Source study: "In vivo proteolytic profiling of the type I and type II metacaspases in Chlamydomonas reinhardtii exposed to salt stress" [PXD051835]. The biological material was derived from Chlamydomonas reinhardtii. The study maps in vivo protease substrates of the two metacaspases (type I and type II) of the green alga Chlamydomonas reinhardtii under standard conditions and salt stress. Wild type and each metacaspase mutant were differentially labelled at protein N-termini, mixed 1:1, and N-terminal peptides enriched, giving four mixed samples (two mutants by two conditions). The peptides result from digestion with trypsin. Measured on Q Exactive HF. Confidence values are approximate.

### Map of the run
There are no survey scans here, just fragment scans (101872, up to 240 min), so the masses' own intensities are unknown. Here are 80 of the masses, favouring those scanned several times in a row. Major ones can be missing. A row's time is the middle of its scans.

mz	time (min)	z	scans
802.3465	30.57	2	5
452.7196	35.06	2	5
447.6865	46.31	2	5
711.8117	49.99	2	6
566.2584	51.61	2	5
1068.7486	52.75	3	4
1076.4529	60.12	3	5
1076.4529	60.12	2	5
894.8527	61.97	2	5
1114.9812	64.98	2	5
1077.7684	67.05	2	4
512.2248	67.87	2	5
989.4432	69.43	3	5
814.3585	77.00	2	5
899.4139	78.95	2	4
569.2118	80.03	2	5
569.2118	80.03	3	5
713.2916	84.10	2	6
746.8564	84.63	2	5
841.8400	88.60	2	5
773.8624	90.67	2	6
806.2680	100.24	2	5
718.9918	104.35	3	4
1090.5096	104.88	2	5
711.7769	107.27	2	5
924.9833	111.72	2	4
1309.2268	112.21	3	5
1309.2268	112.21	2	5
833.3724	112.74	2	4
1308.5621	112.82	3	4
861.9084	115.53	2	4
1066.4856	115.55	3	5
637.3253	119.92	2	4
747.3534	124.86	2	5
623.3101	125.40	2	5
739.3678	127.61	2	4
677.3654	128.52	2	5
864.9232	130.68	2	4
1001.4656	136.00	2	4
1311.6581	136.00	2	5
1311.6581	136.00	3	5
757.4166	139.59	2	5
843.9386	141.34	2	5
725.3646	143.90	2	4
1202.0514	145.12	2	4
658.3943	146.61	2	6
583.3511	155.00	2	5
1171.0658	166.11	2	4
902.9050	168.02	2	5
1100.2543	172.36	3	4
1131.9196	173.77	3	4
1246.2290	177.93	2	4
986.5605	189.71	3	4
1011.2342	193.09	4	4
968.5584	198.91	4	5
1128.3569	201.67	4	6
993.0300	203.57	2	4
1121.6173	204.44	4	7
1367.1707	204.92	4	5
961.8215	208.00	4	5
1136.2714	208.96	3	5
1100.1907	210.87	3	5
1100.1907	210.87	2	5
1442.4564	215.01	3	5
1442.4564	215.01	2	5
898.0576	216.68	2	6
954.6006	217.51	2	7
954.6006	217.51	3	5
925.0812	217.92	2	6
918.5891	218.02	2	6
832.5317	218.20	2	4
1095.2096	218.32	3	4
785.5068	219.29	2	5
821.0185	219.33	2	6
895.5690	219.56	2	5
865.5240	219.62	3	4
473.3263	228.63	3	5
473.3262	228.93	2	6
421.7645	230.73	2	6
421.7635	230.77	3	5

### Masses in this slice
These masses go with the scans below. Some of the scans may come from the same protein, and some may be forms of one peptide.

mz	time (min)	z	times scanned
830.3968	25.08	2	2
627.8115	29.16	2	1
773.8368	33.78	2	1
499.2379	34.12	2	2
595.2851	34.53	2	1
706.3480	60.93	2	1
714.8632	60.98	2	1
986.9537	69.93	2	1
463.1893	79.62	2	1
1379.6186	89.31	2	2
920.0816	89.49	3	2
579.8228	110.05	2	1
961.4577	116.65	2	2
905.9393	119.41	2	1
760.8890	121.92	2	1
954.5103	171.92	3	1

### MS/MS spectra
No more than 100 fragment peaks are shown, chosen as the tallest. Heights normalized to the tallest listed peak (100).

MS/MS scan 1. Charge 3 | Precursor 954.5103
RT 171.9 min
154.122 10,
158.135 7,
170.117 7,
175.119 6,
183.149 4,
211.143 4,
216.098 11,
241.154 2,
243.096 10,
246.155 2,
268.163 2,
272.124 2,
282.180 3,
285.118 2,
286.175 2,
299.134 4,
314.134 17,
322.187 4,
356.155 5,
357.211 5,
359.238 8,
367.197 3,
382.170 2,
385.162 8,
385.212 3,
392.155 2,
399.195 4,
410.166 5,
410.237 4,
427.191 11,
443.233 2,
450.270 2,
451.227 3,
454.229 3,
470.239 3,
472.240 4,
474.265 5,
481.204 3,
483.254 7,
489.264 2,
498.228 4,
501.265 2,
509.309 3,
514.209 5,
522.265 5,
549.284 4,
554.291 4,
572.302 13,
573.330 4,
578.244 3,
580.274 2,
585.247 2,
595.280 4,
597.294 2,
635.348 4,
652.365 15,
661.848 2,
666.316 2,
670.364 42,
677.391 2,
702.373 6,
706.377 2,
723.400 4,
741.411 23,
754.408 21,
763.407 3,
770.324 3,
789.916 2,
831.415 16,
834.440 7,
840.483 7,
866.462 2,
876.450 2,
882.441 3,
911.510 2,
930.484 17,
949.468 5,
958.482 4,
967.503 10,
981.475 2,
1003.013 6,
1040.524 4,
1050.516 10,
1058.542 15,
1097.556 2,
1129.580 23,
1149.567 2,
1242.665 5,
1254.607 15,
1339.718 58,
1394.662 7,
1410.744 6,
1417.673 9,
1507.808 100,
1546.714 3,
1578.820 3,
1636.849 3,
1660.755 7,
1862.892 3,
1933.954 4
Candidate: none found

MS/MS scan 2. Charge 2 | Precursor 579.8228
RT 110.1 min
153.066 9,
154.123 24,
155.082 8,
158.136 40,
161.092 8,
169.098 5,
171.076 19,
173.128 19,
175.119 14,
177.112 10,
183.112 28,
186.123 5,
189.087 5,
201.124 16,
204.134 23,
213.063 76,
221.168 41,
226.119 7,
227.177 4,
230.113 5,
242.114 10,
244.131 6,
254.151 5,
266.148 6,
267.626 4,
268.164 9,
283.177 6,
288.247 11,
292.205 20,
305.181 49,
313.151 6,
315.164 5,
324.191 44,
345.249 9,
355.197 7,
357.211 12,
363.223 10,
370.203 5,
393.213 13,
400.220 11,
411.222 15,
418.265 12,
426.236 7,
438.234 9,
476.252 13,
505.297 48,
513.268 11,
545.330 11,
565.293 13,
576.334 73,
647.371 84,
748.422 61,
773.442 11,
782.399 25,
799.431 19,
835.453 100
Candidate: [-17.0265]-QVISTAASLTGK (99%)
Peaks accounted for:
  161.092 ST-CO internal
  171.076 ST-H2O internal
  173.128 IS-CO internal
  183.112 a2
  186.123 y2-H2O
  189.087 ST internal
  201.124 IS internal
  204.134 y2
  230.113 AAS internal
  305.181 y3
  324.191 b3
  393.213 b4-H2O
  411.222 b4
  418.265 y4
  505.297 y5
  565.293 b6-H2O
  576.334 y6
  647.371 y7
  748.422 y8
  835.453 y9

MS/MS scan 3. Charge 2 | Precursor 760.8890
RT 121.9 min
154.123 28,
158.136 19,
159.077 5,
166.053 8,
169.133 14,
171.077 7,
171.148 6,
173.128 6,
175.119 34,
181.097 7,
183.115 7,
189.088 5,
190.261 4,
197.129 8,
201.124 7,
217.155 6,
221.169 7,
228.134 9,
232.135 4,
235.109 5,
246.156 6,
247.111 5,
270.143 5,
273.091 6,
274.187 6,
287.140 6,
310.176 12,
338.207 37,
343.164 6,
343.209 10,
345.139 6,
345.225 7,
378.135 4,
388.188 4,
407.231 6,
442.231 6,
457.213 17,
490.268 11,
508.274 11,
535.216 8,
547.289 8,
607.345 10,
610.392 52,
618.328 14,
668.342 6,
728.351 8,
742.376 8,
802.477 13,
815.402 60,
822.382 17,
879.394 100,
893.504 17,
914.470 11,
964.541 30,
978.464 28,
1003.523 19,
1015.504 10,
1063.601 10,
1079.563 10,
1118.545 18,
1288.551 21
Candidate: QLLSTVGGM[+15.9949]ASDAVR (99%)
Peaks accounted for:
  175.119 y1
  274.187 y2
  338.207 b3-NH3
  345.139 ASDA internal
  345.225 y3
  547.289 y5
  618.328 y6
  815.402 y9-CH4SO
  822.382 y8
  879.394 y9
  914.470 y10-CH4SO
  978.464 y10

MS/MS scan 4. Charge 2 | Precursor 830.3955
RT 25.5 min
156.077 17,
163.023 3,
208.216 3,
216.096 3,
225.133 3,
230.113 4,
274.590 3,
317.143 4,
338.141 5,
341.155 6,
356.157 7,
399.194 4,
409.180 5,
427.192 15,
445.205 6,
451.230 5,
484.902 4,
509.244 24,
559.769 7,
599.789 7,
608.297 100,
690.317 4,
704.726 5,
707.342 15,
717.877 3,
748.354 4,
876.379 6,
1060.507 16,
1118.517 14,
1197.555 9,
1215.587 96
Candidate: TGASGAPPQQQQPAGGAH (90%)
Peaks accounted for:
  156.077 y1
  216.096 GAS internal
  230.113 b3
  317.143 b4
  341.155 y4
  356.157 b5-H2O
  427.192 b6-H2O
  445.205 b6
  451.230 PPQQ internal
  509.244 y6
  559.769 y11++
  599.789 y12-NH3++
  608.297 y12++
  707.342 PPQQQQ internal
  876.379 y9-NH3
  1118.517 y11
  1215.587 y12

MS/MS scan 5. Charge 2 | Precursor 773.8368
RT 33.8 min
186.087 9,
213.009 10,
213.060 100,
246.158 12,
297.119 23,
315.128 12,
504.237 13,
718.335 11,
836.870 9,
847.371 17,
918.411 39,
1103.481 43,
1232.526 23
Candidate: EGQEGQAEVDEEAR (99%)
Peaks accounted for:
  186.087 GQ internal
  246.158 y2
  297.119 b3-H2O
  315.128 b3
  504.237 y4
  718.335 y6
  847.371 y7
  918.411 y8
  1103.481 y10
  1232.526 y11

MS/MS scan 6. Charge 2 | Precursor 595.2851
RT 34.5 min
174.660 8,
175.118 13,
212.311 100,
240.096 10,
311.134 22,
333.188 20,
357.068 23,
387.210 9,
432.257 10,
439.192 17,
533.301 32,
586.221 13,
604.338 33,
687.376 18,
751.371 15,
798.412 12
Candidate: [-17.0265]-QAQQM[+15.9949]ATVSAR (99%)
Peaks accounted for:
  175.118 y1
  311.134 b3
  333.188 y3
  432.257 y4
  439.192 b4
  533.301 y5
  586.221 b5
  604.338 y6
  687.376 y7-CH4SO
  751.371 y7

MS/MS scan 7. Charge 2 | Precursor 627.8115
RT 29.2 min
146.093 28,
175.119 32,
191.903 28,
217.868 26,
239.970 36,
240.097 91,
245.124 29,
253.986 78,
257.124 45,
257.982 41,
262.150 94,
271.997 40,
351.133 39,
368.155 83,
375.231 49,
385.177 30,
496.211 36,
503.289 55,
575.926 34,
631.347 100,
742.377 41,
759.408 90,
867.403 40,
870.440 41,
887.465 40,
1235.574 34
Candidate: [-17.0265]-QQQQQQQLSR (99%)
Peaks accounted for:
  175.119 y1
  240.097 b2
  245.124 y2-NH3
  257.124 QQ internal
  262.150 y2
  351.133 b3-NH3
  368.155 b3
  375.231 y3
  496.211 b4
  503.289 y4
  631.347 y5
  742.377 y6-NH3
  759.408 y6
  870.440 y7-NH3
  887.465 y7

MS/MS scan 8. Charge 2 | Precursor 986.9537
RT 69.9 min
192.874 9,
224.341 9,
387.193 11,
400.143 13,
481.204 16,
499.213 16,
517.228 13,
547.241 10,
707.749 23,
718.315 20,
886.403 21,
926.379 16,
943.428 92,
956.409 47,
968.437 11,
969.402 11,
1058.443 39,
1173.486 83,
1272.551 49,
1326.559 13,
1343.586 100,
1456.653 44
Candidate: TSDGGVIAVDDGPAGGGGGGSGGR (90%)
Peaks accounted for:
  400.143 b5-H2O
  499.213 b6-H2O
  517.228 b6
  718.315 y10
  886.403 y12
  943.428 y13
  1058.443 y14
  1173.486 y15
  1272.551 y16
  1326.559 y17-NH3
  1343.586 y17
  1456.653 y18

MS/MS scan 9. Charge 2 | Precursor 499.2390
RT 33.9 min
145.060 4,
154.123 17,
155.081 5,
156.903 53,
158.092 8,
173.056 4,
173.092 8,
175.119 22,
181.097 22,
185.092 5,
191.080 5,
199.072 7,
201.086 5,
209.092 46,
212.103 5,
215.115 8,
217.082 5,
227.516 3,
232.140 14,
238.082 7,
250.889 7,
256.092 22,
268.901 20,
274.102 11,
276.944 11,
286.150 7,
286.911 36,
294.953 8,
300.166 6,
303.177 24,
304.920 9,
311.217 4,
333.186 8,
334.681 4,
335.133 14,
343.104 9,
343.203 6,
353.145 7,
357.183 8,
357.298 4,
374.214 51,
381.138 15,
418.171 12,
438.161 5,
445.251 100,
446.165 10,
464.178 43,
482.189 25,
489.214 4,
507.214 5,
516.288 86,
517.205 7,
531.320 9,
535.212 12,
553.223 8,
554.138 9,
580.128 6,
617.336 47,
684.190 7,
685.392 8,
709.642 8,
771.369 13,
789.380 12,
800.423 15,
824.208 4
Candidate: [-17.0265]-QPGDTAAAAGR (99%)
Peaks accounted for:
  145.060 GD-CO internal
  155.081 PG internal
  158.092 y1-NH3
  173.056 GD internal
  173.092 TA internal
  175.119 y1
  181.097 a2
  191.080 b2-H2O
  199.072 DT-H2O internal
  209.092 b2
  215.115 y2-NH3
  217.082 DT internal
  232.140 y2
  256.092 GDT-H2O internal
  274.102 GDT internal
  286.150 y3-NH3
  300.166 y7-H2O++
  303.177 y3
  353.145 a4
  374.214 y4
  381.138 b4
  445.251 y5
  464.178 b5-H2O
  482.189 b5
  516.288 y6
  535.212 b6-H2O
  553.223 b6
  617.336 y7
  771.369 y9-H2O
  789.380 y9

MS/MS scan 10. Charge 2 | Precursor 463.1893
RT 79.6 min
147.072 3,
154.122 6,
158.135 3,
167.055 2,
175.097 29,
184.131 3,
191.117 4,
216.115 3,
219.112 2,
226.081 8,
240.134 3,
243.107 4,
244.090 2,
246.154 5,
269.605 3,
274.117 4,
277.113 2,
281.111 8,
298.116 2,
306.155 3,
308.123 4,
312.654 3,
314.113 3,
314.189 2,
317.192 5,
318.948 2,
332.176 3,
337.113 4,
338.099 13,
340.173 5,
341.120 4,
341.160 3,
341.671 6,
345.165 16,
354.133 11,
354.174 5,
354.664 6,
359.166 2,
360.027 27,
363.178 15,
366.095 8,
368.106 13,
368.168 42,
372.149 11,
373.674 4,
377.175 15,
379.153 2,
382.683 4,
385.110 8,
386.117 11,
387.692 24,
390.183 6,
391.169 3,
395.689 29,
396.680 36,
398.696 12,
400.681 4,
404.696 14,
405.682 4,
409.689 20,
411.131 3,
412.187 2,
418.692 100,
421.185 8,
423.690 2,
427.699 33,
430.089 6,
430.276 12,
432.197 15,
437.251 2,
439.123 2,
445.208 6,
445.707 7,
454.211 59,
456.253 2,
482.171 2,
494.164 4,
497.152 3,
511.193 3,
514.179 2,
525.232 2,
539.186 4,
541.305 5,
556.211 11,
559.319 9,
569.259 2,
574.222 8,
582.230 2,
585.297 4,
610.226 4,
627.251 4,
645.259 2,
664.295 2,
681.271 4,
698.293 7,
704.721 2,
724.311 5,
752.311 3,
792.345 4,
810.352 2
Candidate: no peptide assigned

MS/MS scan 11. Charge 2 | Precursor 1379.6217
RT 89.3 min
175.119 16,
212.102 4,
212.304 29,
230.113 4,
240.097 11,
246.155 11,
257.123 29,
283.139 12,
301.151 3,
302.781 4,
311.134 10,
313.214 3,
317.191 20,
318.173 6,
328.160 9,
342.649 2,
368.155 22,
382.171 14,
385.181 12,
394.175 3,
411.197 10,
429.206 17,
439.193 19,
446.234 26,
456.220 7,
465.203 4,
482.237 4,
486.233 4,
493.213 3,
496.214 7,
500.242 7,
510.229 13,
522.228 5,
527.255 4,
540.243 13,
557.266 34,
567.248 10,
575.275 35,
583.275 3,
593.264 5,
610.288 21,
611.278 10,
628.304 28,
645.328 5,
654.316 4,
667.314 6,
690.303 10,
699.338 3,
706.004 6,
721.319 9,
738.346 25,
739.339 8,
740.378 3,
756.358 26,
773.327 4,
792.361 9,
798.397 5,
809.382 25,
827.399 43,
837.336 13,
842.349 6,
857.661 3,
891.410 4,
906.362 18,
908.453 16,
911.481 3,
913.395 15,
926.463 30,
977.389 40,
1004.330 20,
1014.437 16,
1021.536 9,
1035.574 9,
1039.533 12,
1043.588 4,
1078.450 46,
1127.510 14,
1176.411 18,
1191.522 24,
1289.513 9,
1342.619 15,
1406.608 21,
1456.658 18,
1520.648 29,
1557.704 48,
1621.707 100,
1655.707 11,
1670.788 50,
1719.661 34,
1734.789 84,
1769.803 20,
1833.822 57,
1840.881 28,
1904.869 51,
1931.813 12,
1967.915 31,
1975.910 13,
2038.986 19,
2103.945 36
Candidate: ATQQQAGAAVITNSQLTAS[+79.9663]M[+15.9949]DEEAAR (99%)
Peaks accounted for:
  175.119 y1
  212.102 TQ-H2O internal
  230.113 TQ internal
  246.155 y2
  257.123 QQ internal
  283.139 b3-H2O
  301.151 b3
  317.191 y3
  328.160 QQA internal
  385.181 QQQ internal
  411.197 b4-H2O
  429.206 b4
  446.234 y4
  456.220 QQQA internal
  540.243 b5-NH3
  557.266 b5
  575.275 y5
  610.288 b6-H2O
  611.278 b6-NH3
  628.304 b6
  667.314 b7-H2O
  690.303 y6
  738.346 b8-H2O
  739.339 b8-NH3
  756.358 b8
  809.382 b9-H2O
  827.399 b9
  837.336 y7
  906.362 y8-H3PO4
  908.453 b10-H2O
  926.463 b10
  977.389 y9-H3PO4
  1004.330 y8
  1021.536 b11-H2O
  1039.533 b11
  1078.450 y10-H3PO4
  1176.411 y10
  1191.522 y11-H3PO4
  1289.513 y11
  1406.608 y13-H3PO4
  1520.648 y14-H3PO4
  1621.707 y15-H3PO4
  1719.661 y15
  1734.789 y16-H3PO4
  1833.822 y17-H3PO4
  1904.869 b19-NH3
  1931.813 y17
  1975.910 y19-H3PO4
  2103.945 y21-H3PO4

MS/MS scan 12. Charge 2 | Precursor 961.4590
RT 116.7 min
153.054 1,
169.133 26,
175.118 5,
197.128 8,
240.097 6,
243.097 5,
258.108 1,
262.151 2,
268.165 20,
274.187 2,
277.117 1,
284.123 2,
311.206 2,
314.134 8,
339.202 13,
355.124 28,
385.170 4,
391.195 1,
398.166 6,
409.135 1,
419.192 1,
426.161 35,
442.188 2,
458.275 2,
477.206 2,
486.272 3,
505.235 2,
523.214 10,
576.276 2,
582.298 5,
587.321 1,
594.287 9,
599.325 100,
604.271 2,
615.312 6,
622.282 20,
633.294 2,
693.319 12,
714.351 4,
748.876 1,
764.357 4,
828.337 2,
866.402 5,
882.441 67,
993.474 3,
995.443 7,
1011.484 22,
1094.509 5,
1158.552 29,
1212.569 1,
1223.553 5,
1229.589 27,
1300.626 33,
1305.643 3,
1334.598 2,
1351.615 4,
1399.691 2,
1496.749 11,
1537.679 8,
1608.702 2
Candidate: [-17.0265]-QQDAPVAAFEPADPNNVR (99%)
Peaks accounted for:
  169.133 PV-CO internal
  175.118 y1
  197.128 PV internal
  240.097 b2
  268.165 APV internal
  274.187 y2
  277.117 FE internal
  284.123 DAP internal
  339.202 APVA internal
  355.124 b3
  398.166 a4
  409.135 b4-NH3
  419.192 AAFE internal
  426.161 b4
  486.272 PVAAF internal
  523.214 b5
  582.298 y5-NH3
  594.287 a6
  599.325 y5
  604.271 b6-H2O
  615.312 PVAAFE internal
  622.282 b6
  693.319 b7
  714.351 y6
  748.876 y14++
  764.357 b8
  882.441 y8
  993.474 y9-H2O
  1011.484 y9
  1158.552 y10
  1212.569 y11-NH3
  1229.589 y11
  1300.626 y12
  1399.691 y13
  1496.749 y14

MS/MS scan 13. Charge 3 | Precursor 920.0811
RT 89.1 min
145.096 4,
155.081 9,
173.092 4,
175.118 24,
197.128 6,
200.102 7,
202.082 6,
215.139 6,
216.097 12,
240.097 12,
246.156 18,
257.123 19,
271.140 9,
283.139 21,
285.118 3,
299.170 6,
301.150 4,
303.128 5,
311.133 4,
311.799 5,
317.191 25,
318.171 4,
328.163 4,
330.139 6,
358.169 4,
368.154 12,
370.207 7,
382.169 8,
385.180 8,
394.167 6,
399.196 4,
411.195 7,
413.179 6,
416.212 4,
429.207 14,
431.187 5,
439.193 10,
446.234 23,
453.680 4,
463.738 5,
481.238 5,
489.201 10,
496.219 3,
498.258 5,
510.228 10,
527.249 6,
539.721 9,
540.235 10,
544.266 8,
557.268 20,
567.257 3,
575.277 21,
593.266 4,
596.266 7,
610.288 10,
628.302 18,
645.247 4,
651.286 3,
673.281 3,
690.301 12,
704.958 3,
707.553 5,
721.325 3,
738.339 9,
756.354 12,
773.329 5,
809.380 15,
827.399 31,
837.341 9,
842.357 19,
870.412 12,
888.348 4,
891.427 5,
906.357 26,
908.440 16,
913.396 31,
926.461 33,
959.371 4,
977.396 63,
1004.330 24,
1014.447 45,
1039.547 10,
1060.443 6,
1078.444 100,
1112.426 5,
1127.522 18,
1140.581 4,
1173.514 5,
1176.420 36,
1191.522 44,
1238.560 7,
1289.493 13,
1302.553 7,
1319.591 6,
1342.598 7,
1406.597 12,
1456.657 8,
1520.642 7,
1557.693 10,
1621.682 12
The same neutral mass as scan 11, at another charge and at about the same time. Recurring here: that scan's y3, y4, y5, y6, y7, y8, y10 and y11.
Candidate: ATQQQAGAAVITNSQLTAS[+79.9663]M[+15.9949]DEEAAR (99%)
Peaks accounted for:
  145.096 a2
  155.081 b2-H2O
  173.092 b2
  175.118 y1
  197.128 IT-H2O internal
  200.102 QA internal
  202.082 NS internal
  215.139 IT internal
  216.097 TN internal
  246.156 y2
  257.123 QQ internal
  271.140 AGAA internal
  283.139 b3-H2O
  285.118 TNS-H2O internal
  299.170 GAAV internal
  301.150 b3
  303.128 TNS internal
  317.191 y3
  330.139 NSQ internal
  358.169 TQQ internal
  385.180 QQQ internal
  411.195 b4-H2O
  416.212 ITNS internal
  429.207 b4
  431.187 TNSQ internal
  446.234 y4
  453.680 y8-H3PO4++
  489.201 y9-H3PO4++
  539.721 y10-H3PO4++
  540.235 b5-NH3
  557.268 b5
  575.277 y5
  596.266 y11-H3PO4++
  610.288 b6-H2O
  628.302 b6
  645.247 y11++
  673.281 y6-NH3
  690.301 y6
  738.339 b8-H2O
  756.354 b8
  809.380 b9-H2O
  827.399 b9
  837.341 y7
  906.357 y8-H3PO4
  926.461 b10
  977.396 y9-H3PO4
  1004.330 y8
  1039.547 b11
  1078.444 y10-H3PO4
  1112.426 y10-CH4SO
  1140.581 b12
  1176.420 y10
  1191.522 y11-H3PO4
  1289.493 y11
  1319.591 y12-H3PO4
  1406.597 y13-H3PO4
  1520.642 y14-H3PO4
  1621.682 y15-H3PO4

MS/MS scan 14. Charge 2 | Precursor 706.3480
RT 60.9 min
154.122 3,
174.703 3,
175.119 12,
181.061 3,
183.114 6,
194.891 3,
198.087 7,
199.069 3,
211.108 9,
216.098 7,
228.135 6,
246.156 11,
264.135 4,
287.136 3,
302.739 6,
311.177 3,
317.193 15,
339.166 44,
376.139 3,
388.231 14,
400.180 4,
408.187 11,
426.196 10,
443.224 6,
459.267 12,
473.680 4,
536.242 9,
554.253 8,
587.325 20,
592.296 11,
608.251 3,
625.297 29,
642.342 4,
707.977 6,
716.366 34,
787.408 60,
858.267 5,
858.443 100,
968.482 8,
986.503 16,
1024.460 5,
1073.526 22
Candidate: [-17.0265]-QVQSQAAEQAAAAR (99%)
Peaks accounted for:
  175.119 y1
  183.114 a2
  198.087 QS-H2O internal
  211.108 b2
  216.098 QS internal
  228.135 VQ internal
  246.156 y2
  287.136 SQA internal
  317.193 y3
  339.166 b3
  388.231 y4
  400.180 QAAE internal
  408.187 b4-H2O
  426.196 b4
  443.224 VQSQ internal
  459.267 y5
  536.242 b5-H2O
  554.253 b5
  587.325 y6
  592.296 y12-H2O++
  625.297 b6
  716.366 y7
  787.408 y8
  858.443 y9
  968.482 y10-H2O
  986.503 y10
  1024.460 b10
  1073.526 y11

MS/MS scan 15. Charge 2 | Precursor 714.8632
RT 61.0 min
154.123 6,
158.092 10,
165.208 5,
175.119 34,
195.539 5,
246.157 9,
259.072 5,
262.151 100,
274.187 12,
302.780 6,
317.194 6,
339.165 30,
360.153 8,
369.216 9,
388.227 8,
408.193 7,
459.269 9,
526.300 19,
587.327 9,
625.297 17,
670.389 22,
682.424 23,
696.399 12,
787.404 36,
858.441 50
Relative to scan 14, this peptide measures about 17.03 Da heavier. The peaks in common include scan 14's y1, y2, y3, y4, y5, y6, y8 and y9.
Candidate: QVQSQAAEQAAAAR (99%)
Peaks accounted for:
  158.092 y1-NH3
  175.119 y1
  246.157 y2
  317.194 y3
  339.165 b3-NH3
  388.227 y4
  459.269 y5
  587.327 y6
  625.297 b6-NH3
  787.404 y8
  858.441 y9

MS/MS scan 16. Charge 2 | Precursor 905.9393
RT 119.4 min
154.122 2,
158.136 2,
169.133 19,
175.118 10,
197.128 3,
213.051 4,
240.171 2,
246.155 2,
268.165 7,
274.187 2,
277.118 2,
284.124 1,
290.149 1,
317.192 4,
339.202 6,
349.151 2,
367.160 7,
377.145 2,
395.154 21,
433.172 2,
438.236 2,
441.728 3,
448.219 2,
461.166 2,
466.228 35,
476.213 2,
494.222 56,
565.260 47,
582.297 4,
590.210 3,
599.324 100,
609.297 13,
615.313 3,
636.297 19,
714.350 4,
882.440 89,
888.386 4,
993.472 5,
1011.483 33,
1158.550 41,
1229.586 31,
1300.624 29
Against scan 12, the neutral mass is about 111.04 Da lighter. Recurring here: scan 12's y2, y5, y6, y8, y9, y10, y11 and y12.
Candidate: QDAPVAAFEPADPNNVR (99%)
Peaks accounted for:
  169.133 PV-CO internal
  175.118 y1
  197.128 PV internal
  268.165 APV internal
  274.187 y2
  277.118 FE internal
  284.124 DAP internal
  290.149 AAF internal
  339.202 APVA internal
  395.154 b4-NH3
  441.728 y8++
  494.222 b5-NH3
  565.260 b6-NH3
  599.324 y5
  615.313 PVAAFE internal
  636.297 b7-NH3
  714.350 y6
  882.440 y8
  993.472 y9-H2O
  1011.483 y9
  1158.550 y10
  1229.586 y11
  1300.624 y12

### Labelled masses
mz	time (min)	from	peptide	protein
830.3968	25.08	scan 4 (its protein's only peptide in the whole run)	TGASGAPPQQQQPAGGAH	VHS domain-containing protein (A0A2K3D0P9) (rests on one peptide)
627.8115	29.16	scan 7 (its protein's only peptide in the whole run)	[-17.0265]-QQQQQQQLSR	Uncharacterized protein (A0A2K3CTL6) (rests on one peptide)
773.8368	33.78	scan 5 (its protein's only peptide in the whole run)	EGQEGQAEVDEEAR	Geranylgeranyl transferase type-2 subunit alpha (A0A2K3DKE7) (rests on one peptide)
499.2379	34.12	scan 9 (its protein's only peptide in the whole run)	[-17.0265]-QPGDTAAAAGR	Uncharacterized protein (A8I6L8) (rests on one peptide)
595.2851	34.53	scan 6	[-17.0265]-QAQQM[+15.9949]ATVSAR	IFT81
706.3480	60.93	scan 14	[-17.0265]-QVQSQAAEQAAAAR	Uncharacterized protein (A0A2K3D3B3)
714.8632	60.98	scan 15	QVQSQAAEQAAAAR	Uncharacterized protein (A0A2K3D3B3)
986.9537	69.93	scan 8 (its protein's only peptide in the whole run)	TSDGGVIAVDDGPAGGGGGGSGGR	Uncharacterized protein (A0A2K3E6I3) (rests on one peptide)
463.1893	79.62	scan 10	unknown	-
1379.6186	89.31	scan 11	ATQQQAGAAVITNSQLTAS[+79.9663]M[+15.9949]DEEAAR	Uncharacterized protein (A0A2K3DPC8)
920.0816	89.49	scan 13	ATQQQAGAAVITNSQLTAS[+79.9663]M[+15.9949]DEEAAR	Uncharacterized protein (A0A2K3DPC8)
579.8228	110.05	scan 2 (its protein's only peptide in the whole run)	[-17.0265]-QVISTAASLTGK	Uncharacterized protein (A8JCE9) (rests on one peptide)
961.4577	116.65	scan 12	[-17.0265]-QQDAPVAAFEPADPNNVR	dnaaf10
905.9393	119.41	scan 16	QDAPVAAFEPADPNNVR	dnaaf10
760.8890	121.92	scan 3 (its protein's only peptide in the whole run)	QLLSTVGGM[+15.9949]ASDAVR	DUF7906 domain-containing protein (A0A2K3DC25) (rests on one peptide)
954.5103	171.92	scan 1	unknown	-

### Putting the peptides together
- Scans 12 and 16: 2 peptides of Dynein axonemal assembly factor 10 (dnaaf10, A8J3F6). These scans cover residues 148-165 of its 358 residues.